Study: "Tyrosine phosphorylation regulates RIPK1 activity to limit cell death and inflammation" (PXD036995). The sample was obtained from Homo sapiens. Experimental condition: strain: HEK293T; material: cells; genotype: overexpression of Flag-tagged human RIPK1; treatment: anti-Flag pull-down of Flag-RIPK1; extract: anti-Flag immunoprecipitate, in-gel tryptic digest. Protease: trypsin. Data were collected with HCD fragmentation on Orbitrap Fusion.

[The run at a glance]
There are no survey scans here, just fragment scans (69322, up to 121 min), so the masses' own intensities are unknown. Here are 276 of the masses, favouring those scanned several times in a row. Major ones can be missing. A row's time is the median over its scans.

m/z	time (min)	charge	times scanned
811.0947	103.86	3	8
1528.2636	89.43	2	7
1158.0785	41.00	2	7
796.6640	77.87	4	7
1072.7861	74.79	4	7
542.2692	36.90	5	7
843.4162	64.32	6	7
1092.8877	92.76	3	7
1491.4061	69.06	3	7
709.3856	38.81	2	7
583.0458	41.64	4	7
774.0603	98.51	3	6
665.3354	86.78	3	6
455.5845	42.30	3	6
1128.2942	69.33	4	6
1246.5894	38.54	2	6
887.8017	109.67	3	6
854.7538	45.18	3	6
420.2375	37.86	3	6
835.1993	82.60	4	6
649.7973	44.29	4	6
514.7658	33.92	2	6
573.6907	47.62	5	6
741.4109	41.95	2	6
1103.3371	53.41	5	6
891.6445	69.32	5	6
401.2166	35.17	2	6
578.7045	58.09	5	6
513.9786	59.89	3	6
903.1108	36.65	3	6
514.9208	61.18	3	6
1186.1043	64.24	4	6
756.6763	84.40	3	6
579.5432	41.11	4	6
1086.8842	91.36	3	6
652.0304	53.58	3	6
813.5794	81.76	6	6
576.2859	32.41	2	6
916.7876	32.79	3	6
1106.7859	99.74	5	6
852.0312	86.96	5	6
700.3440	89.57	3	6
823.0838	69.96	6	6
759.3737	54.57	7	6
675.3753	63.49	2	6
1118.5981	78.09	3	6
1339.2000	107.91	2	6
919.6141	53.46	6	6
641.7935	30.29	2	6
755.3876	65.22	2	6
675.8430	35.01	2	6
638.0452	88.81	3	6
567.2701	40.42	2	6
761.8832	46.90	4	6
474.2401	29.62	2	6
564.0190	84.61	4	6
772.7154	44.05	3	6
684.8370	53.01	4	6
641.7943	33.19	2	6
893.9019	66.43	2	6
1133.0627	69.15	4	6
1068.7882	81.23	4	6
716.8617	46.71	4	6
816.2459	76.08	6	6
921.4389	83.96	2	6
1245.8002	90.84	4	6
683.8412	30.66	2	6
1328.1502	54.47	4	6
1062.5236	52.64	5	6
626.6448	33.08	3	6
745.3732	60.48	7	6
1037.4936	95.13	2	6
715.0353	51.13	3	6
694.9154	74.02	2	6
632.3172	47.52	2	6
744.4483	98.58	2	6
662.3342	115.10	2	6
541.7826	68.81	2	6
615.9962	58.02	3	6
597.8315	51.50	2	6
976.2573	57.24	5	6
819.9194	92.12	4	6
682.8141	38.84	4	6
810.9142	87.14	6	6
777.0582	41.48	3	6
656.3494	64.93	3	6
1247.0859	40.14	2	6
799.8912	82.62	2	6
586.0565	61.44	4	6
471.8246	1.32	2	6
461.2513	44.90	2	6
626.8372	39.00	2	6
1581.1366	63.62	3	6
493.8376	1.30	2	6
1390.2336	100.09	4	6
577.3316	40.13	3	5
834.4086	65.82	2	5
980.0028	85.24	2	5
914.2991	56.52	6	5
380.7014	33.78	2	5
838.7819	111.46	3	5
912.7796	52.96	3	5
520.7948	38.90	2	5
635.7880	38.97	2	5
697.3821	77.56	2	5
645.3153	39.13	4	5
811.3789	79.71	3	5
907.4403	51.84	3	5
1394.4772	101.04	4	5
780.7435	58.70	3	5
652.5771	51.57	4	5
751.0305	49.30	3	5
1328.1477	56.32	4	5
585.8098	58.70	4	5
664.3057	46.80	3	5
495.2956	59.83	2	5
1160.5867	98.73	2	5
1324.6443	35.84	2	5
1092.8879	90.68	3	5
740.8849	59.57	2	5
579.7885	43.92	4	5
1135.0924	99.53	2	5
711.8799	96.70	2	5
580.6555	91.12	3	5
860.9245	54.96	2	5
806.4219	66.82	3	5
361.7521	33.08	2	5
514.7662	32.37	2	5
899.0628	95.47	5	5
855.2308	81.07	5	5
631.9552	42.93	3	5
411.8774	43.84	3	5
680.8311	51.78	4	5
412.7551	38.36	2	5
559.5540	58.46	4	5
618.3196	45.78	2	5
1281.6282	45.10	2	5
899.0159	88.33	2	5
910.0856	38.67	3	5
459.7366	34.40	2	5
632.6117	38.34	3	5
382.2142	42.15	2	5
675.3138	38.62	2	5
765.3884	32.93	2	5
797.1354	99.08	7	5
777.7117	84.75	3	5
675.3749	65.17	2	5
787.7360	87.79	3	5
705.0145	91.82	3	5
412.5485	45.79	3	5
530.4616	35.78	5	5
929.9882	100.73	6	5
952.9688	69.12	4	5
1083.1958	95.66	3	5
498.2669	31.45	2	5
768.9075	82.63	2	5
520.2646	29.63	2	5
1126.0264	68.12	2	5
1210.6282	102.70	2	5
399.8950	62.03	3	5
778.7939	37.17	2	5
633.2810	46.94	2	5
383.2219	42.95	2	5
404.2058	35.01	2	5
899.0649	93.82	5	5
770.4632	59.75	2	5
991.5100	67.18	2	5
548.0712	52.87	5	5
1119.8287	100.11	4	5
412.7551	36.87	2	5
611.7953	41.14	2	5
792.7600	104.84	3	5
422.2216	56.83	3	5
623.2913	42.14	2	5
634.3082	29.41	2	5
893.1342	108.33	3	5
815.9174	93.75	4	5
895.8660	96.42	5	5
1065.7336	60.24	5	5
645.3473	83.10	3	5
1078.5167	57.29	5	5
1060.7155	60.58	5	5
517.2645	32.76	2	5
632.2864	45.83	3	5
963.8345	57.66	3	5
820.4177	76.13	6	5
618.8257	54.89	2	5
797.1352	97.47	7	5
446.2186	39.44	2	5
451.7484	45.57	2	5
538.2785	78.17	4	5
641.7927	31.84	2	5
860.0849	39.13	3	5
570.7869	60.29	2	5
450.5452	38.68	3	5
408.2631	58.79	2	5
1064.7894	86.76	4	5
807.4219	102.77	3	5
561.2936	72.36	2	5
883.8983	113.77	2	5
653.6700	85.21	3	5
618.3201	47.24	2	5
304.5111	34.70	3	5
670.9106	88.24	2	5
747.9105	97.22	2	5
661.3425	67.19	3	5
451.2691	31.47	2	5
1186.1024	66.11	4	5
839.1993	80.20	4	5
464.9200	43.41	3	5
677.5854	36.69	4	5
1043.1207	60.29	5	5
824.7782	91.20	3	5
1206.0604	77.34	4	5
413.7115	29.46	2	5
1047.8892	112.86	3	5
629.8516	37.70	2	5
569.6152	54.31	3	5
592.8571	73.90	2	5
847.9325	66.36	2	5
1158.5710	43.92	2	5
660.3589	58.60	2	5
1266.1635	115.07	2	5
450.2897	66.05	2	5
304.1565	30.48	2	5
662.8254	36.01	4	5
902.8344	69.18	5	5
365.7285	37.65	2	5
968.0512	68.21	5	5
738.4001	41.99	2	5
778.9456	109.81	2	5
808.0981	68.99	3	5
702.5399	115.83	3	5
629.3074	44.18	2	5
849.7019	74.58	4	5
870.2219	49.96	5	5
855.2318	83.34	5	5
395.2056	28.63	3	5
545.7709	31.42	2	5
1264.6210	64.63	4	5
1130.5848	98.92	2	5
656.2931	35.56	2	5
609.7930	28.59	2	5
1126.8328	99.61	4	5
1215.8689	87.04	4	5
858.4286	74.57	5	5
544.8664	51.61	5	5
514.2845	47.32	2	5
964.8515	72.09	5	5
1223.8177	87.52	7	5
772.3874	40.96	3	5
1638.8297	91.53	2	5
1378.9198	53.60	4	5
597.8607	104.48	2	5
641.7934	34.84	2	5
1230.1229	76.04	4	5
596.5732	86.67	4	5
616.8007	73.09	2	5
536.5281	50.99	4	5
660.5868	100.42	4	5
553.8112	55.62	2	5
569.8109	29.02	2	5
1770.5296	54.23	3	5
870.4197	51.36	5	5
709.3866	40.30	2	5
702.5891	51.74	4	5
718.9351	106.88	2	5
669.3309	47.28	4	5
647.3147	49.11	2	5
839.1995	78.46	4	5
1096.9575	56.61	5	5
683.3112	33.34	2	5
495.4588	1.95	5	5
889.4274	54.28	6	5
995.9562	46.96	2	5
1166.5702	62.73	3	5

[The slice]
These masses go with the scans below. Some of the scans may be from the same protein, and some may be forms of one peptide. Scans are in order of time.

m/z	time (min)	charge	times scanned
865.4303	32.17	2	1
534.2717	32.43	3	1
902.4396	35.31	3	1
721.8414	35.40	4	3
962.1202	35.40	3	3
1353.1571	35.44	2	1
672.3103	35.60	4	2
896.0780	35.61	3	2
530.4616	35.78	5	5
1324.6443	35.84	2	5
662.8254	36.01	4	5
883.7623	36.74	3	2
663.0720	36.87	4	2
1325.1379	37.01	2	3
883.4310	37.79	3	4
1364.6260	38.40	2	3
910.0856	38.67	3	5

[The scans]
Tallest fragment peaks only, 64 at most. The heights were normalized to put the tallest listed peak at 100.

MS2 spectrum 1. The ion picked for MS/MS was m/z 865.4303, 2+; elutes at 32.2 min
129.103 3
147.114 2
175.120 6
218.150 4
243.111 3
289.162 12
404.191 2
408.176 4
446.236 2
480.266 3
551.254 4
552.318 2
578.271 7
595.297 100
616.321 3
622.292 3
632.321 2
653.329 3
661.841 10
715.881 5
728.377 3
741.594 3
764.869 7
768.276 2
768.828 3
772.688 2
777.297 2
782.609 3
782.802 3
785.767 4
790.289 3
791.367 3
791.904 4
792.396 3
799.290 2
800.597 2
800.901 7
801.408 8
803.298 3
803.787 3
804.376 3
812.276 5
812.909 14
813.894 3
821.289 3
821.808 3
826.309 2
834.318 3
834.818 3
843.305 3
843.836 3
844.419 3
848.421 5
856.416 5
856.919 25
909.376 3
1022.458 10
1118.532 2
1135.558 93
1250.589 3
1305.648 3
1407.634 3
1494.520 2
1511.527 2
Peak identities: [(408.176, "y3 +PYE"), (1135.558, "y9"), (1250.589, "y10 +D"), (480.266, "b4"), (595.297, "b5 +D"), (661.841, "b11++"), (791.904, "b13++ +PY"), (1118.532, "y9-NH3"), (578.271, "b5-NH3"), (1305.648, "b11-NH3"), (653.329, "b11-NH3++"), (856.416, "prec-H2O++"), (856.919, "prec-NH3++")]
Proposed sequence: RVSHDPFAQQRPYE
Est. probability: 75%
Not ruled out: another sequence or form (25%)
Source protein: Receptor-interacting serine/threonine-protein kinase 1 (RIPK1, Q13546), if the peptide is right

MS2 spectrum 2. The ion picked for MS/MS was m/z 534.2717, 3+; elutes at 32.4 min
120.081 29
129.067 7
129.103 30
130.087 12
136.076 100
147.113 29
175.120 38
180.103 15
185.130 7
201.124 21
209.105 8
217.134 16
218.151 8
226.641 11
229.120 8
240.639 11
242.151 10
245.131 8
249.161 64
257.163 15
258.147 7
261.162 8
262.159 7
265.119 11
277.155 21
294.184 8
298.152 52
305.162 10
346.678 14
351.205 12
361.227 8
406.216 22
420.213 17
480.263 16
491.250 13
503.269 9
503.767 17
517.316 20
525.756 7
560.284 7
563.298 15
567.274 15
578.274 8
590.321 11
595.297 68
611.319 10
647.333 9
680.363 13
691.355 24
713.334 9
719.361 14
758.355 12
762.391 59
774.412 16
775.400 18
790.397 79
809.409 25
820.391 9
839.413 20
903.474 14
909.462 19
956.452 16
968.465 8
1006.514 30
Peak identities: [(563.298, "y4"), (691.355, "y5 +Q"), (762.391, "y6 +A"), (909.462, "y7 +F"), (1006.514, "y8 +P"), (240.639, "b4++"), (595.297, "b5 +D"), (298.152, "b5++"), (346.678, "b6++ +P"), (839.413, "b7 +F"), (420.213, "b7++"), (578.274, "b5-NH3"), (120.081, "F immonium"), (136.076, "Y immonium")]
Proposed sequence: RVSHDPFAQQRPY
Est. probability: 99%
Source protein: Receptor-interacting serine/threonine-protein kinase 1 (RIPK1, Q13546)

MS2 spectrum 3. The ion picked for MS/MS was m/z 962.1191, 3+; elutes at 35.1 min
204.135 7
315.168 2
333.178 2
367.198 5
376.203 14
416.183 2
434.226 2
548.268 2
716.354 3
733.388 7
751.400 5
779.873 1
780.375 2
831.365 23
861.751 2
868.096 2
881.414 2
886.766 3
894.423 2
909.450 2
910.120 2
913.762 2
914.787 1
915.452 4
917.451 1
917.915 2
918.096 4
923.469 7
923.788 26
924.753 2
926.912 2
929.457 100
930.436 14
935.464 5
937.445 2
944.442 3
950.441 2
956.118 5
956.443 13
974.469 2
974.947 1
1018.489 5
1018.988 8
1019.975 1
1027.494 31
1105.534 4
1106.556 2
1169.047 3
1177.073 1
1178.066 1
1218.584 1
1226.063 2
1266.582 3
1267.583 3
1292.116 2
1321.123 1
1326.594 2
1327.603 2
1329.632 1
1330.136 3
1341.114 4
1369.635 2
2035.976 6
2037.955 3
Peak identities: [(204.135, "y2 +GK"), (333.178, "y3 +E"), (434.226, "y4 +T"), (548.268, "y5 +N"), (937.445, "y8 +NFQ"), (1326.594, "y11 +PYE"), (1027.494, "y17++"), (831.365, "b6"), (416.183, "b6++"), (779.873, "b12++"), (974.469, "b15++ +PYE"), (1169.047, "b18++ +NFQ"), (1226.063, "b19++ +N"), (1341.114, "b21++ +TE"), (1369.635, "b22++ +G"), (315.168, "y3-H2O"), (2035.976, "y17-H2O"), (1018.489, "y17-H2O++"), (1018.988, "y17-NH3++"), (733.388, "b6-H3PO4"), (367.198, "b6-H3PO4++"), (1177.073, "b19-H3PO4++"), (1267.583, "b20-H2O++"), (1292.116, "b21-H3PO4++"), (929.457, "prec-H3PO4+++"), (956.118, "prec-H2O+++"), (956.443, "prec-NH3+++"), (780.375, "b12++ 13C"), (1327.603, "y11 13C")]
Proposed sequence: RRVS[+79.9663]HDPFAQQRPYENFQNTEGK
Est. probability: 85%
Not ruled out: another sequence or form (15%)
Source protein: Receptor-interacting serine/threonine-protein kinase 1 (RIPK1, Q13546)

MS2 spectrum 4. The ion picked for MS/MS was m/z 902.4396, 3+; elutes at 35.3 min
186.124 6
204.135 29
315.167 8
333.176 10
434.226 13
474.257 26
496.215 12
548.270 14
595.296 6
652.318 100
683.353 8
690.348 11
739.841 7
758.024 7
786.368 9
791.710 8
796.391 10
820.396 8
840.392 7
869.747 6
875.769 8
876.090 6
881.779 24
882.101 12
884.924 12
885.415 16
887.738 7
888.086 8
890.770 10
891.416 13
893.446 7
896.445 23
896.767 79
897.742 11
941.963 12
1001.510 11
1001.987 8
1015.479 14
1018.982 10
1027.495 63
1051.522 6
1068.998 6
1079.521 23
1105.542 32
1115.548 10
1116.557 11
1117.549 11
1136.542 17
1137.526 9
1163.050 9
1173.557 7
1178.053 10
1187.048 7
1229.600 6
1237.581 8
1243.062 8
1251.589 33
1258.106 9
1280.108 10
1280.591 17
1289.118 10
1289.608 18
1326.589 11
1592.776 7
Against scan 3, the neutral mass is about 179.04 Da lighter. The peaks in common include that scan's y2, y3, y4, y5, y11 and y17++. Shifted by that mass, divided by the ion's charge: that scan's b6 to 652.318 (b5 here), b12++ to 690.348 (b11++ here), b18++ to 1079.521 (b17++ here), b19++ to 1136.542 (b18++ here), b21++ to 1251.589 (b20++ here).
Peak identities: [(204.135, "y2 +GK"), (333.176, "y3 +E"), (434.226, "y4 +T"), (548.270, "y5 +N"), (1326.589, "y11"), (1027.495, "y17++"), (652.318, "b5"), (896.445, "b7 +PF"), (690.348, "b11++"), (820.396, "b13++ +PY"), (884.924, "b14++ +E"), (941.963, "b15++ +N"), (1015.479, "b16++ +F"), (1079.521, "b17++ +Q"), (1136.542, "b18++ +N"), (1187.048, "b19++ +T"), (1251.589, "b20++ +E"), (1280.108, "b21++ +G"), (186.124, "y2-H2O"), (315.167, "y3-H2O"), (1592.776, "y13-H2O"), (1018.982, "y17-NH3++"), (1178.053, "b19-H2O++"), (1243.062, "b20-NH3++"), (896.767, "prec-NH3+++"), (496.215, "int VSH[+57.0215]D")]
Proposed sequence: RVSH[+57.0215]DPFAQQRPYENFQNTEGK
Est. probability: 60%
Not ruled out: RVSHD[+57.0215]PFAQQRPYENFQNTEGK (5%); another sequence or form (35%)
Source protein: Receptor-interacting serine/threonine-protein kinase 1 (RIPK1, Q13546), if the peptide is right

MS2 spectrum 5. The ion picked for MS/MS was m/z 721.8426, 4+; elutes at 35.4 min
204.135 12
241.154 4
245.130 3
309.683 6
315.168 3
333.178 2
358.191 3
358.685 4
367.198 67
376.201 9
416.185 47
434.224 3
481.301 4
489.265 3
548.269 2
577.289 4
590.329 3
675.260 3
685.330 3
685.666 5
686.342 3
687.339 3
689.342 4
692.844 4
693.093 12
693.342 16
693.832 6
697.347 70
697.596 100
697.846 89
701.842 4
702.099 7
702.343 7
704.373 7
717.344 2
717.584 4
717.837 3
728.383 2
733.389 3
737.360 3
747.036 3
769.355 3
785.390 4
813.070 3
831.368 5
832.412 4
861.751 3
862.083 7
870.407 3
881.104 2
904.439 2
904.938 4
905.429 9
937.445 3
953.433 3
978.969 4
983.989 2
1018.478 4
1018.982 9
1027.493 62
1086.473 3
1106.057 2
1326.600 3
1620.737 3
Same neutral mass as scan 3, at another charge and at about the same time. Shared peaks include scan 3's b6++, y2, y3, y4, y5, y8, y11 and y17++.
Peak identities: [(204.135, "y2 +GK"), (333.178, "y3 +E"), (434.224, "y4 +T"), (548.269, "y5 +N"), (937.445, "y8 +NFQ"), (1326.600, "y11 +PYE"), (905.429, "y15++"), (978.969, "y16++ +F"), (1027.493, "y17++ +P"), (685.330, "y17+++"), (769.355, "y19+++ +HD"), (831.368, "b6"), (416.185, "b6++"), (315.168, "y3-H2O"), (1018.478, "y17-H2O++"), (1018.982, "y17-NH3++"), (481.301, "b4-H3PO4"), (241.154, "b4-H3PO4++"), (309.683, "b5-H3PO4++"), (733.389, "b6-H3PO4"), (367.198, "b6-H3PO4++"), (489.265, "b8-H3PO4++"), (697.347, "prec-H3PO4++++"), (717.344, "prec-H2O++++"), (717.584, "prec-NH3++++"), (245.130, "int PF"), (728.383, "int PFAQQR"), (685.666, "y17+++ 13C"), (697.596, "prec-H3PO4++++ 13C"), (697.846, "prec-H3PO4++++ 13C2"), (717.837, "prec-NH3++++ 13C")]
Proposed sequence: RRVS[+79.9663]HDPFAQQRPYENFQNTEGK
Est. probability: 95%
Source protein: Receptor-interacting serine/threonine-protein kinase 1 (RIPK1, Q13546)

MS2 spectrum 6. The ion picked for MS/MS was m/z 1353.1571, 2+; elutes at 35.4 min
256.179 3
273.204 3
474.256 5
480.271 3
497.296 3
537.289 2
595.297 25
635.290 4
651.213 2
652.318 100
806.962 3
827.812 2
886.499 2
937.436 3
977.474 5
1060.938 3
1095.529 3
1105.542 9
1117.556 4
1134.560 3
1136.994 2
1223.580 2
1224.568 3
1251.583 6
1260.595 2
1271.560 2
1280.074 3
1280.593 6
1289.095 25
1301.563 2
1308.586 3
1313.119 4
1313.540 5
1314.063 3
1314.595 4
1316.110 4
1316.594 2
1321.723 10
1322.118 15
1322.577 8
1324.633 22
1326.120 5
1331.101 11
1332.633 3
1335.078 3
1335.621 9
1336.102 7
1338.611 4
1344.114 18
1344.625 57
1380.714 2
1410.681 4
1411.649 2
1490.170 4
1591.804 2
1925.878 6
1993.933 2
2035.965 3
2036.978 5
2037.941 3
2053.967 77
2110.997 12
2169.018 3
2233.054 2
Peak identities: [(937.436, "y8"), (2053.967, "y17"), (2169.018, "y18 +D"), (256.179, "b2 +RV"), (537.289, "b4 +SH[+57.0215]"), (652.318, "b5 +D"), (1095.529, "b9"), (1223.580, "b10 +Q"), (1251.583, "b20++"), (1280.074, "b21++ +G"), (1308.586, "y11-H2O"), (2035.965, "y17-H2O"), (2036.978, "y17-NH3"), (635.290, "b5-NH3"), (1271.560, "b21-NH3++"), (1344.114, "prec-H2O++"), (1344.625, "prec-NH3++")]
Proposed sequence: RVSH[+57.0215]DPFAQQRPYENFQNTEGK
Est. probability: 20%
Not ruled out: [+57.0215]-RVSHDPFAQQRPYENFQNTEGK (20%); another sequence or form (60%)
Source protein: Receptor-interacting serine/threonine-protein kinase 1 (RIPK1, Q13546), if the peptide is right

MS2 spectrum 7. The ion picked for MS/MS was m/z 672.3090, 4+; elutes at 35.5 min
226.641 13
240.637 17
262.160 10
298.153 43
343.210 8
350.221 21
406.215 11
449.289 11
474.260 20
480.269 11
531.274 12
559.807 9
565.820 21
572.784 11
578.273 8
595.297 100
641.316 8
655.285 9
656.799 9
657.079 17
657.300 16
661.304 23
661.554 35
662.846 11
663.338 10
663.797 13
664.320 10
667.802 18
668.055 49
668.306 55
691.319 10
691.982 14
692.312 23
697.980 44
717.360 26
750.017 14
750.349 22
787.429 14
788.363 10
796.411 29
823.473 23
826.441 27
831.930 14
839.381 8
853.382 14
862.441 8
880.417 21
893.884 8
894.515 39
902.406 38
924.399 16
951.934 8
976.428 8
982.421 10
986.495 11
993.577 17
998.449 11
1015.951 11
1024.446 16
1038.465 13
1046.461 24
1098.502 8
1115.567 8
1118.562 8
Peak identities: no assignments
Proposed sequence: no confident match

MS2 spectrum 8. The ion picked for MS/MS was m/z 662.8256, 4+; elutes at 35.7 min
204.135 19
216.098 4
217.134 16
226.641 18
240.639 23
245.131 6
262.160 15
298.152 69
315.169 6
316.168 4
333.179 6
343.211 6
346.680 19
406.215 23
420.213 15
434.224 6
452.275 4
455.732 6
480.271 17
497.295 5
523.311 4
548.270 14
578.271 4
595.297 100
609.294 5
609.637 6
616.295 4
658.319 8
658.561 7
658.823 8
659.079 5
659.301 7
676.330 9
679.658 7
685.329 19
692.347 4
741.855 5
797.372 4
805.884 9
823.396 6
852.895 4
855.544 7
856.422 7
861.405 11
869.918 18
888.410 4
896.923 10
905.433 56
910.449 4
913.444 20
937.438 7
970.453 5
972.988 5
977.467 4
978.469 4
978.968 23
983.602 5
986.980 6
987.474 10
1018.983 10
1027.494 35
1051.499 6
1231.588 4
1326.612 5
Against scan 2, this peptide measures about 1047.48 Da heavier. Shared peaks include that scan's b4++, b5, b5++, b6++ and b7++.
Peak identities: [(204.135, "y2 +GK"), (333.179, "y3 +E"), (434.224, "y4 +T"), (548.270, "y5 +N"), (676.330, "y6 +Q"), (823.396, "y7 +F"), (937.438, "y8 +N"), (1326.612, "y11 +PYE"), (741.855, "y12++ +R"), (805.884, "y13++ +Q"), (869.918, "y14++ +Q"), (905.433, "y15++ +A"), (978.968, "y16++ +F"), (1027.494, "y17++ +P"), (685.329, "y17+++"), (343.211, "b3 +RVS"), (480.271, "b4 +H"), (240.639, "b4++"), (595.297, "b5 +D"), (298.152, "b5++"), (692.347, "b6 +P"), (346.680, "b6++"), (420.213, "b7++ +F"), (910.449, "b8 +A"), (455.732, "b8++"), (856.422, "b14++"), (913.444, "b15++ +N"), (609.294, "b15+++"), (986.980, "b16++ +F"), (658.319, "b16+++"), (315.169, "y3-H2O"), (659.301, "y6-NH3"), (797.372, "y13-NH3++"), (861.405, "y14-NH3++"), (896.923, "y15-NH3++"), (970.453, "y16-NH3++"), (1018.983, "y17-NH3++"), (578.271, "b5-NH3"), (978.469, "b16-NH3++"), (452.275, "a4"), (658.561, "prec-NH3++++"), (216.098, "int NT"), (217.134, "int PF-CO"), (245.131, "int PF"), (316.168, "int PFA"), (987.474, "b16++ 13C")]
Proposed sequence: RVSHDPFAQQRPYENFQNTEGK
Est. probability: 99%
Source protein: Receptor-interacting serine/threonine-protein kinase 1 (RIPK1, Q13546)

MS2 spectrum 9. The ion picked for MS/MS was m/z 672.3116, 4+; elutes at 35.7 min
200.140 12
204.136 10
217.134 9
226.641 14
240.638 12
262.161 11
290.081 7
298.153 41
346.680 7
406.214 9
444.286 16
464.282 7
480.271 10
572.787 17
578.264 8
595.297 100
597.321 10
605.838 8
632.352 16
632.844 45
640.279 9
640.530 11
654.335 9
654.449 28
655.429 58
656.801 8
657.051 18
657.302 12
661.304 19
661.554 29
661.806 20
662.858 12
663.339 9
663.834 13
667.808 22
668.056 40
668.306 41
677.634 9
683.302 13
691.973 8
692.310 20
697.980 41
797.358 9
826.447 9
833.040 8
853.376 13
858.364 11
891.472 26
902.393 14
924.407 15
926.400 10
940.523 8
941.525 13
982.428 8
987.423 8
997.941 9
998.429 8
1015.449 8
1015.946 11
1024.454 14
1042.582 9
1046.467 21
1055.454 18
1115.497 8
Peak identities: [(204.136, "y2 +GK"), (924.407, "y15++"), (997.941, "y16++ +F"), (1046.467, "y17++ +P"), (697.980, "y17+++"), (480.271, "b4"), (240.638, "b4++"), (595.297, "b5 +D"), (298.153, "b5++"), (346.680, "b6++ +P"), (667.808, "prec-H2O++++"), (668.056, "prec-NH3++++"), (668.306, "prec-NH3++++ 13C")]
Proposed sequence: RVSHDPFAQQRPYENFQNTEGK + a calcium ion in place of two protons (+37.947 Da) (site open)
Est. probability: 40%
Not ruled out: another sequence or form (60%)
Source protein: Receptor-interacting serine/threonine-protein kinase 1 (RIPK1, Q13546), if the peptide is right

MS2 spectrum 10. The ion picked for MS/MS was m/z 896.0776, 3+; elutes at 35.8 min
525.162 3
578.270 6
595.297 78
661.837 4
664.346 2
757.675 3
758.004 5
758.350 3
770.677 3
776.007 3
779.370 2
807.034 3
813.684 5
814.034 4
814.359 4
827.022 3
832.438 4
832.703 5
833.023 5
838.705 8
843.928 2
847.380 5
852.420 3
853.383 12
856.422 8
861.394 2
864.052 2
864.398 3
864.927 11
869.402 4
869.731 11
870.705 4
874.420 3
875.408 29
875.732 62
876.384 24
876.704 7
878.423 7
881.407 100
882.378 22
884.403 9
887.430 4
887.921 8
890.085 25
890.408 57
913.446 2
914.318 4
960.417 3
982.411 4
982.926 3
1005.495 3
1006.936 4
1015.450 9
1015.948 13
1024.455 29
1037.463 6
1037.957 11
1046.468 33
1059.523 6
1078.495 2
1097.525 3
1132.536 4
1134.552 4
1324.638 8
Peak identities: [(1046.468, "y17++"), (595.297, "b5"), (661.837, "b11++"), (856.422, "b14++ +PYE"), (913.446, "b15++ +N"), (1037.463, "y17-H2O++"), (1037.957, "y17-NH3++"), (578.270, "b5-NH3"), (890.408, "prec-NH3+++")]
Proposed sequence: RVSHDPFAQQRPYENFQNTEGK with a calcium ion in place of two protons (+37.947 Da); the site is not settled
Est. probability: 40%
Not ruled out: another sequence or form (60%)
Source protein: Receptor-interacting serine/threonine-protein kinase 1 (RIPK1, Q13546), if the peptide is right

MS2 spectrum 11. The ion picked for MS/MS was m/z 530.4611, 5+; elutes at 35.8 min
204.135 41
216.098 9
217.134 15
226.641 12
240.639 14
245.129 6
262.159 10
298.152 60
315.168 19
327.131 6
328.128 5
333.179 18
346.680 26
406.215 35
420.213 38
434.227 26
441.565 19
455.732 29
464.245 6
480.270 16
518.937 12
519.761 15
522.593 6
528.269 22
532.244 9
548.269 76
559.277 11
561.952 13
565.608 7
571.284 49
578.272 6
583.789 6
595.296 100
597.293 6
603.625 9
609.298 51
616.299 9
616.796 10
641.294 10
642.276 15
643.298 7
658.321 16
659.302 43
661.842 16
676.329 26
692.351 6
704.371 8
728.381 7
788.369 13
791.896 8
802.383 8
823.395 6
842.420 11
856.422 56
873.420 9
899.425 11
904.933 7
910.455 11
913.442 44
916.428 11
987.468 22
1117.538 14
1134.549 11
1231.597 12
The same neutral mass as scan 8, in a different charge state and at about the same time. Recurring here: that scan's b15+++, b16+++, y2, y3, y4, y5, y6 and y7.
Peak identities: [(204.135, "y2 +GK"), (333.179, "y3 +E"), (434.227, "y4 +T"), (548.269, "y5 +N"), (676.329, "y6 +Q"), (823.395, "y7 +F"), (480.270, "b4"), (240.639, "b4++"), (595.296, "b5 +D"), (298.152, "b5++"), (692.351, "b6 +P"), (346.680, "b6++"), (420.213, "b7++ +F"), (910.455, "b8 +A"), (455.732, "b8++"), (519.761, "b9++ +Q"), (583.789, "b10++ +Q"), (661.842, "b11++ +R"), (441.565, "b11+++"), (791.896, "b13++ +PY"), (528.269, "b13+++"), (856.422, "b14++ +E"), (571.284, "b14+++"), (913.442, "b15++ +N"), (609.298, "b15+++"), (658.321, "b16+++ +F"), (315.168, "y3-H2O"), (659.302, "y6-NH3"), (578.272, "b5-NH3"), (904.933, "b15-NH3++"), (216.098, "int NT"), (217.134, "int PF-CO"), (245.129, "int PF")]
Proposed sequence: RVSHDPFAQQRPYENFQNTEGK
Est. probability: 99%
Source protein: Receptor-interacting serine/threonine-protein kinase 1 (RIPK1, Q13546)

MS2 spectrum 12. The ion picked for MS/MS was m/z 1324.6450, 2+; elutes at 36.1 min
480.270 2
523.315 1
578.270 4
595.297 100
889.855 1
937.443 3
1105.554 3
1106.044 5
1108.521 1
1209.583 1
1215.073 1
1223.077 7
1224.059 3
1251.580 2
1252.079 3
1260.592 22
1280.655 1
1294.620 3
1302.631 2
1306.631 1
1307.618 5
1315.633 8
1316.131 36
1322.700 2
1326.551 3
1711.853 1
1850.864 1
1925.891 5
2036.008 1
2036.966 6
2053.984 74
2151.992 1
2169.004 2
The same neutral mass as scan 8, at another charge and at about the same time. Recurring here: that scan's b4, b5 and y8.
Peak identities: [(937.443, "y8"), (2053.984, "y17"), (2169.004, "y18 +D"), (480.270, "b4"), (595.297, "b5 +D"), (1711.853, "b14"), (1223.077, "b20++"), (1251.580, "b21++ +G"), (2036.966, "y17-NH3"), (2151.992, "y18-NH3"), (578.270, "b5-NH3"), (1315.633, "prec-H2O++"), (1316.131, "prec-NH3++"), (1252.079, "b21++ 13C")]
Proposed sequence: RVSHDPFAQQRPYENFQNTEGK
Est. probability: 60%
Not ruled out: another sequence or form (40%)
Source protein: Receptor-interacting serine/threonine-protein kinase 1 (RIPK1, Q13546), if the peptide is right

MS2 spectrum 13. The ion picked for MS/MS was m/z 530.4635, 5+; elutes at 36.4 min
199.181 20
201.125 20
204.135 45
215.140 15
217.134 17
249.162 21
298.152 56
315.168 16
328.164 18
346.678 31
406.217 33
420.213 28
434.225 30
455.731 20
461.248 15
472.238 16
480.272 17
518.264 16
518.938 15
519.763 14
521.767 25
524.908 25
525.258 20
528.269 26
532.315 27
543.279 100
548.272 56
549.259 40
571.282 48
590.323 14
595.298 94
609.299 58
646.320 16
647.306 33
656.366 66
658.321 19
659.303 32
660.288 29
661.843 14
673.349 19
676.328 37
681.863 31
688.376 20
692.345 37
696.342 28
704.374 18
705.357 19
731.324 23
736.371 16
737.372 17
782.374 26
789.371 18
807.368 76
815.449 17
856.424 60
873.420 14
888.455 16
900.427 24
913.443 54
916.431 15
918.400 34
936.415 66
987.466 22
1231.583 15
Same neutral mass as scan 8, in a different charge state. The peaks in common include scan 8's b14++, b15++, b15+++, b16+++, y2, y4, y5 and y6.
Peak identities: [(204.135, "y2 +GK"), (434.225, "y4 +TE"), (548.272, "y5 +N"), (676.328, "y6 +Q"), (480.272, "b4"), (595.298, "b5 +D"), (298.152, "b5++"), (692.345, "b6 +P"), (346.678, "b6++"), (420.213, "b7++ +F"), (455.731, "b8++ +A"), (519.763, "b9++ +Q"), (661.843, "b11++ +QR"), (528.269, "b13+++ +PY"), (856.424, "b14++ +E"), (571.282, "b14+++"), (913.443, "b15++ +N"), (609.299, "b15+++"), (658.321, "b16+++ +F"), (315.168, "y3-H2O"), (659.303, "y6-NH3"), (328.164, "int AQQ")]
Proposed sequence: RVSHDPFAQQRPYENFQNTEGK
Est. probability: 99%
Source protein: Receptor-interacting serine/threonine-protein kinase 1 (RIPK1, Q13546)
Further peaks fit a co-eluting peptide: KLDDAIEDC[+57.0215]TNAVK/3 at m/z 531.26, with y5 532.315, b5 543.279, b6 656.366, y7 807.368, y8 936.415

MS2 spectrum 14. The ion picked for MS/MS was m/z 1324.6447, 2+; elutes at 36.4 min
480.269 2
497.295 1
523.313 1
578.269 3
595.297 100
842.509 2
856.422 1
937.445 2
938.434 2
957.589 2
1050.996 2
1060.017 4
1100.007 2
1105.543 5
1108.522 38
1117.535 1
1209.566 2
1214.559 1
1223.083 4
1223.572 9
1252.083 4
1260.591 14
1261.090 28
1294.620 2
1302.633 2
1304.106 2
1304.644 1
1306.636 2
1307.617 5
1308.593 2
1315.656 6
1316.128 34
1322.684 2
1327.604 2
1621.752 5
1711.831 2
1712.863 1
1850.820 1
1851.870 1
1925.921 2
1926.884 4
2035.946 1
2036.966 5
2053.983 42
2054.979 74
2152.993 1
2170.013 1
Same neutral mass as scan 8, in a different charge state. Recurring here: that scan's b4, b5, b14++ and y8.
Peak identities: [(937.445, "y8"), (2053.983, "y17"), (480.269, "b4"), (595.297, "b5 +D"), (1322.684, "b11"), (1711.831, "b14 +PYE"), (856.422, "b14++"), (1050.996, "b17++ +NFQ"), (1223.083, "b20++ +NTE"), (1308.593, "y11-H2O"), (2035.946, "y17-H2O"), (2036.966, "y17-NH3"), (578.269, "b5-NH3"), (1304.644, "b11-H2O"), (1214.559, "b20-NH3++"), (1316.128, "prec-NH3++"), (2054.979, "y17 13C")]
Proposed sequence: RVSHDPFAQQRPYENFQNTEGK
Est. probability: 90%
Source protein: Receptor-interacting serine/threonine-protein kinase 1 (RIPK1, Q13546)

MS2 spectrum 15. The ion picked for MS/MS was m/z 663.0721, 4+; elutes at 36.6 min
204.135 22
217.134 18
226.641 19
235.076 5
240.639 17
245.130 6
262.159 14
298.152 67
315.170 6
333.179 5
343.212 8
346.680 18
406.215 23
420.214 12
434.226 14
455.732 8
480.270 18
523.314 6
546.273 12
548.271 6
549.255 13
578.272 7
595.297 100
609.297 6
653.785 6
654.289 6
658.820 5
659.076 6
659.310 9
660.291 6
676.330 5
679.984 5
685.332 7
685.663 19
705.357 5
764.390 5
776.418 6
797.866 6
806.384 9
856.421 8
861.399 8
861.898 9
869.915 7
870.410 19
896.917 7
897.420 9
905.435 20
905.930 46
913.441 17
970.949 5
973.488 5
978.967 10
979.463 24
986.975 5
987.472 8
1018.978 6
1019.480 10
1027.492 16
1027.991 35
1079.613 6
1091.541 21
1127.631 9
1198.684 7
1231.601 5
Peak identities: [(204.135, "y2 +GK"), (333.179, "y3 +E"), (434.226, "y4 +T"), (548.271, "y5 +N"), (676.330, "y6 +Q"), (869.915, "y14++"), (905.435, "y15++ +A"), (978.967, "y16++ +F"), (1027.492, "y17++ +P"), (685.332, "y17+++"), (343.212, "b3 +RVS"), (480.270, "b4 +H"), (240.639, "b4++"), (595.297, "b5 +D"), (298.152, "b5++"), (346.680, "b6++ +P"), (420.214, "b7++ +F"), (455.732, "b8++ +A"), (856.421, "b14++"), (913.441, "b15++ +N"), (609.297, "b15+++"), (986.975, "b16++ +F"), (315.170, "y3-H2O"), (861.399, "y14-NH3++"), (896.917, "y15-NH3++"), (1018.978, "y17-NH3++"), (578.272, "b5-NH3"), (217.134, "int PF-CO"), (245.130, "int PF"), (546.273, "int RPYE"), (685.663, "y17+++ 13C"), (861.898, "y14-NH3++ 13C"), (870.410, "y14++ 13C"), (897.420, "y15-NH3++ 13C"), (905.930, "y15++ 13C"), (979.463, "y16++ 13C"), (987.472, "b16++ 13C"), (1019.480, "y17-NH3++ 13C"), (1027.991, "y17++ 13C")]
Proposed sequence: RVSHDPFAQQRPYENFQNTEGK with an M+1 precursor
Est. probability: 45%
Not ruled out: RVSHDPFAQQRPYENFQN[+0.9840]TEGK (35%); RVSHDPFAQQRPYEN[+0.9840]FQNTEGK (5%); another sequence or form (15%)
Source protein: Receptor-interacting serine/threonine-protein kinase 1 (RIPK1, Q13546)

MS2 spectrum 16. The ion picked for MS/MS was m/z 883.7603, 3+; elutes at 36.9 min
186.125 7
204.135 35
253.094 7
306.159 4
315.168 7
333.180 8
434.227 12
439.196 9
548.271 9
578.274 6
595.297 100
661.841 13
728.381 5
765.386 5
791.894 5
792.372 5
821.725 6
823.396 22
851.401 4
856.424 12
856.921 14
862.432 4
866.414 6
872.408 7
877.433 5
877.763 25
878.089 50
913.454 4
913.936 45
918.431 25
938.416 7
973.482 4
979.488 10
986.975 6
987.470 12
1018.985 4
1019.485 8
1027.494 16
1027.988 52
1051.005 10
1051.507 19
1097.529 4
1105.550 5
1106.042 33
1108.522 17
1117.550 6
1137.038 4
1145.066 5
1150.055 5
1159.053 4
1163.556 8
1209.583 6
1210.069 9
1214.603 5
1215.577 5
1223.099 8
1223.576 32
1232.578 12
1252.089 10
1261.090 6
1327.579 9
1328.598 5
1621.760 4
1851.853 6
Against scan 13, the neutral mass is about 0.98 Da heavier. The peaks in common include that scan's b5, b11++, b14++, y2, y4 and y5. Shifted by that mass, divided by the ion's charge: scan 13's b15++ to 913.936.
Peak identities: [(204.135, "y2 +GK"), (333.180, "y3 +E"), (434.227, "y4 +T"), (548.271, "y5 +N"), (823.396, "y7 +FQ"), (938.416, "y8 +N[+0.9840]"), (1327.579, "y11 +PYE"), (1027.988, "y17++"), (595.297, "b5"), (661.841, "b11++"), (791.894, "b13++ +PY"), (856.424, "b14++ +E"), (913.936, "b15++ +N[+0.9840]"), (987.470, "b16++ +F"), (1051.507, "b17++ +Q"), (1108.522, "b18++ +N"), (1159.053, "b19++ +T"), (1223.576, "b20++ +E"), (1252.089, "b21++ +G"), (186.125, "y2-H2O"), (315.168, "y3-H2O"), (1018.985, "y17-H2O++"), (1019.485, "y17-NH3++"), (578.274, "b5-NH3"), (1150.055, "b19-H2O++"), (877.763, "prec-H2O+++"), (878.089, "prec-NH3+++"), (253.094, "int HD"), (439.196, "int VSHD"), (856.921, "b14++ 13C")]
Proposed sequence: RVSHDPFAQQRPYEN[+0.9840]FQNTEGK
Est. probability: 99%
Source protein: Receptor-interacting serine/threonine-protein kinase 1 (RIPK1, Q13546)

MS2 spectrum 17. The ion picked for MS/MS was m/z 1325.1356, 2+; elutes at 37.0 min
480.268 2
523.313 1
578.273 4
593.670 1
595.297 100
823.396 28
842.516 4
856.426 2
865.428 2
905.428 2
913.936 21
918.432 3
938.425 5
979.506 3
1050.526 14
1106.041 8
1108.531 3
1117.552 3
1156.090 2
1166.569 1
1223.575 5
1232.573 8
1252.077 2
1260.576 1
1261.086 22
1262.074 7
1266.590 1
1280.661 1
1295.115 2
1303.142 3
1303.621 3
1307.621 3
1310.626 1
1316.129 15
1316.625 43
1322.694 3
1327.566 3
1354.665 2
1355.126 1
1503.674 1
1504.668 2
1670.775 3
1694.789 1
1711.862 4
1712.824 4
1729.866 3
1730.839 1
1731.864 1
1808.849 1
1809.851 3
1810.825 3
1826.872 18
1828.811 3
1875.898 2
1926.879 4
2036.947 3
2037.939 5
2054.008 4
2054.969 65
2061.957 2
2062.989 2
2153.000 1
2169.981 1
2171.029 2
The same neutral mass as scan 16, in a different charge state and at about the same time. The peaks in common include scan 16's b14++, b15++, b18++, b20++, b21++, y7, y8 and y11.
Peak identities: [(823.396, "y7"), (938.425, "y8 +N[+0.9840]"), (1327.566, "y11 +PYE"), (1810.825, "y15"), (2054.969, "y17 +PF"), (2169.981, "y18 +D"), (480.268, "b4"), (595.297, "b5 +D"), (1166.569, "b10"), (1322.694, "b11 +R"), (1711.862, "b14 +PYE"), (856.426, "b14++"), (1826.872, "b15 +N[+0.9840]"), (913.936, "b15++"), (1108.531, "b18++ +FQN"), (1223.575, "b20++ +TE"), (1252.077, "b21++ +G"), (2036.947, "y17-H2O"), (2037.939, "y17-NH3"), (2153.000, "y18-NH3"), (578.273, "b5-NH3"), (1694.789, "b14-NH3"), (1808.849, "b15-H2O"), (1809.851, "b15-NH3"), (905.428, "b15-NH3++"), (1316.129, "prec-H2O++"), (1316.625, "prec-NH3++")]
Proposed sequence: RVSHDPFAQQRPYEN[+0.9840]FQNTEGK
Est. probability: 90%
Source protein: Receptor-interacting serine/threonine-protein kinase 1 (RIPK1, Q13546)

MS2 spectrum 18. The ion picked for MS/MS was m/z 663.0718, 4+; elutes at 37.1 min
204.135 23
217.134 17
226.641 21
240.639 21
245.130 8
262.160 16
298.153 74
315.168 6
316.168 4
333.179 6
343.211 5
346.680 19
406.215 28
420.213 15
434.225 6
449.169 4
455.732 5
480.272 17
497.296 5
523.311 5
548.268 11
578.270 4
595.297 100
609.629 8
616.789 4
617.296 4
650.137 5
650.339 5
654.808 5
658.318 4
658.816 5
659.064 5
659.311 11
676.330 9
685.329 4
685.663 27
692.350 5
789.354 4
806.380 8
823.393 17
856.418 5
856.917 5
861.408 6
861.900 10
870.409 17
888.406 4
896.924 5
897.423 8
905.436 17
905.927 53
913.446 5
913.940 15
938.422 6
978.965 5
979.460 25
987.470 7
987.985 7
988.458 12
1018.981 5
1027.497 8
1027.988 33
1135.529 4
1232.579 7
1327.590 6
Same neutral mass as scan 16, at another charge and at about the same time. Recurring here: that scan's y2, y3, y4, y5, y7, y8, y11 and y17++.
Peak identities: [(204.135, "y2 +GK"), (333.179, "y3 +E"), (434.225, "y4 +T"), (548.268, "y5 +N"), (676.330, "y6 +Q"), (823.393, "y7 +F"), (938.422, "y8 +N[+0.9840]"), (1327.590, "y11 +PYE"), (806.380, "y13++ +QR"), (870.409, "y14++ +Q"), (905.927, "y15++ +A"), (979.460, "y16++ +F"), (1027.988, "y17++ +P"), (685.663, "y17+++"), (343.211, "b3 +RVS"), (480.272, "b4 +H"), (240.639, "b4++"), (595.297, "b5 +D"), (298.153, "b5++"), (692.350, "b6 +P"), (346.680, "b6++"), (420.213, "b7++ +F"), (455.732, "b8++ +A"), (856.418, "b14++"), (913.940, "b15++ +N[+0.9840]"), (609.629, "b15+++"), (987.470, "b16++ +F"), (315.168, "y3-H2O"), (658.318, "y6-H2O"), (659.311, "y6-NH3"), (861.408, "y14-H2O++"), (861.900, "y14-NH3++"), (896.924, "y15-H2O++"), (897.423, "y15-NH3++"), (1018.981, "y17-H2O++"), (578.270, "b5-NH3"), (978.965, "b16-NH3++"), (658.816, "prec-NH3++++"), (217.134, "int PF-CO"), (245.130, "int PF"), (316.168, "int PFA"), (659.064, "prec-NH3++++ 13C"), (856.917, "b14++ 13C")]
Proposed sequence: RVSHDPFAQQRPYEN[+0.9840]FQNTEGK
Est. probability: 95%
Source protein: Receptor-interacting serine/threonine-protein kinase 1 (RIPK1, Q13546)

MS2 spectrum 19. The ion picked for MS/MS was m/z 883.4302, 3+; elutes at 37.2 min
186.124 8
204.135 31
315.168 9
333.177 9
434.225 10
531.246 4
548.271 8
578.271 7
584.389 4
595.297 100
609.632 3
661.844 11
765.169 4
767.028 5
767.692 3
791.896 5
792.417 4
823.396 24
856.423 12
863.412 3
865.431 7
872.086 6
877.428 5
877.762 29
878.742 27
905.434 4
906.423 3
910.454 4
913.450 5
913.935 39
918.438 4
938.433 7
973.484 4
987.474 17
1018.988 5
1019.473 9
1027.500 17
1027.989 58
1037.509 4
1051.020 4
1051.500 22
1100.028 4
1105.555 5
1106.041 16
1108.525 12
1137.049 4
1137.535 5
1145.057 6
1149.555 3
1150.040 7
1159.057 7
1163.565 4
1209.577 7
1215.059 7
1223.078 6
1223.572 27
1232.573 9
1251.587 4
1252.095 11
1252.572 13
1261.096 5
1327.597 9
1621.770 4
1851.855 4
The same neutral mass as scan 11, at another charge. Recurring here: scan 11's b13++, b14++, b15++, y2, y3, y4, y5 and y7.
Peak identities: [(204.135, "y2 +GK"), (333.177, "y3 +E"), (434.225, "y4 +T"), (548.271, "y5 +N"), (823.396, "y7 +FQ"), (905.434, "y15++"), (1027.500, "y17++ +PF"), (595.297, "b5"), (910.454, "b8 +PFA"), (661.844, "b11++ +QQR"), (791.896, "b13++ +PY"), (856.423, "b14++ +E"), (913.450, "b15++ +N"), (1051.020, "b17++ +FQ"), (1223.078, "b20++ +NTE"), (1251.587, "b21++ +G"), (186.124, "y2-H2O"), (315.168, "y3-H2O"), (531.246, "y5-NH3"), (1018.988, "y17-NH3++"), (578.271, "b5-NH3"), (1149.555, "b10-NH3"), (1150.040, "b19-NH3++"), (877.428, "prec-H2O+++"), (877.762, "prec-NH3+++")]
Proposed sequence: RVSHDPFAQQRPYENFQNTEGK
Est. probability: 99%
Source protein: Receptor-interacting serine/threonine-protein kinase 1 (RIPK1, Q13546)

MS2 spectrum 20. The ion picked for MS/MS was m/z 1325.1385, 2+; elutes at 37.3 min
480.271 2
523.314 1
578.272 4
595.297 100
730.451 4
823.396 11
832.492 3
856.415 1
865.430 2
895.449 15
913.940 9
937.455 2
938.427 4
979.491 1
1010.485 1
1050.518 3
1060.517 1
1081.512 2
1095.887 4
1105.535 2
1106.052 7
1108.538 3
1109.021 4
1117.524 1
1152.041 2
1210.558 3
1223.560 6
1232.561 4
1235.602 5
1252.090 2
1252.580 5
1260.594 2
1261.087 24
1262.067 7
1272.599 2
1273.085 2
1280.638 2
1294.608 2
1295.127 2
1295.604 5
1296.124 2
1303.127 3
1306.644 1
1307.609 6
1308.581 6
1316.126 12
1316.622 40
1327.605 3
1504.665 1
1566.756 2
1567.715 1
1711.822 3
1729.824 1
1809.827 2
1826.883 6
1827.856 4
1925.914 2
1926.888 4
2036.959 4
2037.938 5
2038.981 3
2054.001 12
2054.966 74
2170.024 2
The same neutral mass as scan 16, in a different charge state and at about the same time. Recurring here: scan 16's b14++, b15++, b18++, b20++, b21++, y7, y8 and y11.
Peak identities: [(823.396, "y7"), (938.427, "y8 +N[+0.9840]"), (1327.605, "y11 +PYE"), (2054.966, "y17"), (2170.024, "y18 +D"), (480.271, "b4"), (595.297, "b5 +D"), (1711.822, "b14"), (856.415, "b14++"), (1826.883, "b15 +N[+0.9840]"), (913.940, "b15++"), (1108.538, "b18++ +FQN"), (1223.560, "b20++ +TE"), (1252.090, "b21++ +G"), (2036.959, "y17-H2O"), (2037.938, "y17-NH3"), (578.272, "b5-NH3"), (1809.827, "b15-NH3"), (1316.126, "prec-H2O++"), (1316.622, "prec-NH3++")]
Proposed sequence: RVSHDPFAQQRPYEN[+0.9840]FQNTEGK
Est. probability: 90%
Source protein: Receptor-interacting serine/threonine-protein kinase 1 (RIPK1, Q13546)

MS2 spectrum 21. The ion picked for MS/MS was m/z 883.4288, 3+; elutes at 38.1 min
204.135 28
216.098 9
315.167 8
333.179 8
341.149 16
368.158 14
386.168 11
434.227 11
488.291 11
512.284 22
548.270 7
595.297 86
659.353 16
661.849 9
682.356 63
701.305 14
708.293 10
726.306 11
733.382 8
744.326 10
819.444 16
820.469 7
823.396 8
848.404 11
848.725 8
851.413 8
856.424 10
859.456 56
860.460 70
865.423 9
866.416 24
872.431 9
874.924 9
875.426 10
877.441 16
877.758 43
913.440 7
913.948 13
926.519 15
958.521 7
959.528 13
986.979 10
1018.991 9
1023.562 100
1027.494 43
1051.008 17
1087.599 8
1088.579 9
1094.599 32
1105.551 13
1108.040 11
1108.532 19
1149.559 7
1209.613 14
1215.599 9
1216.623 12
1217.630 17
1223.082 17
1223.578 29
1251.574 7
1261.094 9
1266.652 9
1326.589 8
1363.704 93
Same precursor as scan 19. The peaks in common include scan 19's b20++, b21++, y2, y3, y4, y5, y7 and y17++.
Peak identities: [(204.135, "y2 +GK"), (333.179, "y3 +E"), (434.227, "y4 +T"), (548.270, "y5 +N"), (823.396, "y7 +FQ"), (1326.589, "y11"), (1027.494, "y17++"), (595.297, "b5"), (661.849, "b11++"), (856.424, "b14++ +PYE"), (913.440, "b15++ +N"), (986.979, "b16++ +F"), (1051.008, "b17++ +Q"), (1108.040, "b18++ +N"), (1223.082, "b20++ +TE"), (1251.574, "b21++ +G"), (315.167, "y3-H2O"), (1018.991, "y17-NH3++"), (1149.559, "b10-NH3"), (877.758, "prec-NH3+++"), (913.948, "b15++ 13C"), (1223.578, "b20++ 13C")]
Proposed sequence: RVSHDPFAQQRPYENFQNTEGK
Est. probability: 90%
Source protein: Receptor-interacting serine/threonine-protein kinase 1 (RIPK1, Q13546)

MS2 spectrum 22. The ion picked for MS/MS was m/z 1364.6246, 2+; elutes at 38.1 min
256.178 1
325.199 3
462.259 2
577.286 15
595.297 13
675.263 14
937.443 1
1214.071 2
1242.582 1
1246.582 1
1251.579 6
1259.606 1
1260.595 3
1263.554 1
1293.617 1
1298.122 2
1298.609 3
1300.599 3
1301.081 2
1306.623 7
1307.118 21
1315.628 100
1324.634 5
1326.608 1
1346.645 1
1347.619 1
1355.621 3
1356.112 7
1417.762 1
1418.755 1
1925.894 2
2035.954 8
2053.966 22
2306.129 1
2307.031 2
Compared with scan 14, the neutral mass is about 79.96 Da heavier. Shared peaks include scan 14's y8 and y17. Moved by the same mass: that scan's b5 to 675.263.
Peak identities: [(937.443, "y8"), (1326.608, "y11 +PYE"), (2053.966, "y17"), (256.178, "b2 +RV"), (675.263, "b5 +S[+79.9663]HD"), (2035.954, "y17-H2O"), (325.199, "b3-H3PO4"), (462.259, "b4-H3PO4"), (577.286, "b5-H3PO4"), (1214.071, "b20-H3PO4++"), (1242.582, "b21-H3PO4++"), (1315.628, "prec-H3PO4++"), (1355.621, "prec-H2O++"), (1356.112, "prec-NH3++")]
Proposed sequence: RVS[+79.9663]HDPFAQQRPYENFQNTEGK
Est. probability: 90%
Source protein: Receptor-interacting serine/threonine-protein kinase 1 (RIPK1, Q13546)

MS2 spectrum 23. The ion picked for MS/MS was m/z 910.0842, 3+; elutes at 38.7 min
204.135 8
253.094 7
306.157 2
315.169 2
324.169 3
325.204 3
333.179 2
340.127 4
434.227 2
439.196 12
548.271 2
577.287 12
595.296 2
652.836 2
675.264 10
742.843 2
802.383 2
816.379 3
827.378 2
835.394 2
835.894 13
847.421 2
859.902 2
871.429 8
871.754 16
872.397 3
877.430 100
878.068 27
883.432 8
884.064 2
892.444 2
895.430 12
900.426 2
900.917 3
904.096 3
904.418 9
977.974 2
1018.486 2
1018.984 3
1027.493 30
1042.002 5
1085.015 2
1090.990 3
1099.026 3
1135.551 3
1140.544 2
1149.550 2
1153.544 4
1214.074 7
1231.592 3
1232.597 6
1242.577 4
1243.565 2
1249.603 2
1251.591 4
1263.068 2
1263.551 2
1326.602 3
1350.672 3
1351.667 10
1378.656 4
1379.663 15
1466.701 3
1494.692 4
Against scan 13, this peptide measures about 79.95 Da heavier. Recurring here: scan 13's y2, y4 and y5.
Peak identities: [(204.135, "y2 +GK"), (333.179, "y3 +E"), (434.227, "y4 +T"), (548.271, "y5 +N"), (1326.602, "y11"), (1027.493, "y17++"), (1085.015, "y18++ +D"), (1153.544, "y19++ +H"), (675.264, "b5"), (1090.990, "b17++"), (1263.068, "b20++ +NTE"), (315.169, "y3-H2O"), (1018.486, "y17-H2O++"), (1018.984, "y17-NH3++"), (325.204, "b3-H3PO4"), (577.287, "b5-H3PO4"), (892.444, "b8-H3PO4"), (652.836, "b11-H3PO4++"), (847.421, "b14-H3PO4++"), (977.974, "b16-H3PO4++"), (1042.002, "b17-H3PO4++"), (1099.026, "b18-H3PO4++"), (1149.550, "b19-H3PO4++"), (1214.074, "b20-H3PO4++"), (1242.577, "b21-H3PO4++"), (877.430, "prec-H3PO4+++"), (904.418, "prec-NH3+++"), (253.094, "int HD")]
Proposed sequence: RVS[+79.9663]HDPFAQQRPYENFQNTEGK
Est. probability: 90%
Source protein: Receptor-interacting serine/threonine-protein kinase 1 (RIPK1, Q13546)

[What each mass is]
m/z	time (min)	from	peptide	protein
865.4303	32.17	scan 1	RVSHDPFAQQRPYE (uncertain)	RIPK1, if the peptide is right
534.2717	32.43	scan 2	RVSHDPFAQQRPY	RIPK1
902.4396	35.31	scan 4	RVSH[+57.0215]DPFAQQRPYENFQNTEGK (uncertain)	RIPK1, if the peptide is right
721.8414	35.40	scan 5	RRVS[+79.9663]HDPFAQQRPYENFQNTEGK	RIPK1
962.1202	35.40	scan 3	RRVS[+79.9663]HDPFAQQRPYENFQNTEGK	RIPK1
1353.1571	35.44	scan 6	RVSH[+57.0215]DPFAQQRPYENFQNTEGK (only a guess)	RIPK1, if the peptide is right
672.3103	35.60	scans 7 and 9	RVSHDPFAQQRPYENFQNTEGK and a calcium ion in place of two protons (+37.947 Da), position not fixed by the fragments (only a guess)	RIPK1, if the peptide is right
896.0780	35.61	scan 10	RVSHDPFAQQRPYENFQNTEGK + a calcium ion in place of two protons (+37.947 Da) (site open) (only a guess)	RIPK1, if the peptide is right
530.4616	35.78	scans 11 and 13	RVSHDPFAQQRPYENFQNTEGK	RIPK1
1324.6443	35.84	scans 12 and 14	RVSHDPFAQQRPYENFQNTEGK	RIPK1
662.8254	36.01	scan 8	RVSHDPFAQQRPYENFQNTEGK	RIPK1
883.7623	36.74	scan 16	RVSHDPFAQQRPYEN[+0.9840]FQNTEGK	RIPK1
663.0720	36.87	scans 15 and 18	RVSHDPFAQQRPYEN[+0.9840]FQNTEGK	RIPK1
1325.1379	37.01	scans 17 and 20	RVSHDPFAQQRPYEN[+0.9840]FQNTEGK	RIPK1
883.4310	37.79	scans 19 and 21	RVSHDPFAQQRPYENFQNTEGK	RIPK1
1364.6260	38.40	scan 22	RVS[+79.9663]HDPFAQQRPYENFQNTEGK	RIPK1
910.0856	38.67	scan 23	RVS[+79.9663]HDPFAQQRPYENFQNTEGK	RIPK1

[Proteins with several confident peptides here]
- Scans 2, 3, 5, 8, 11, 13, 14, 15, 16, 17, 18, 19, 20, 21, 22 and 23: 3 peptides of Receptor-interacting serine/threonine-protein kinase 1 (RIPK1, Q13546). These scans cover residues 413-435 of its 671 residues. Scans 1, 4, 6, 9, 10 and 12 may belong here too.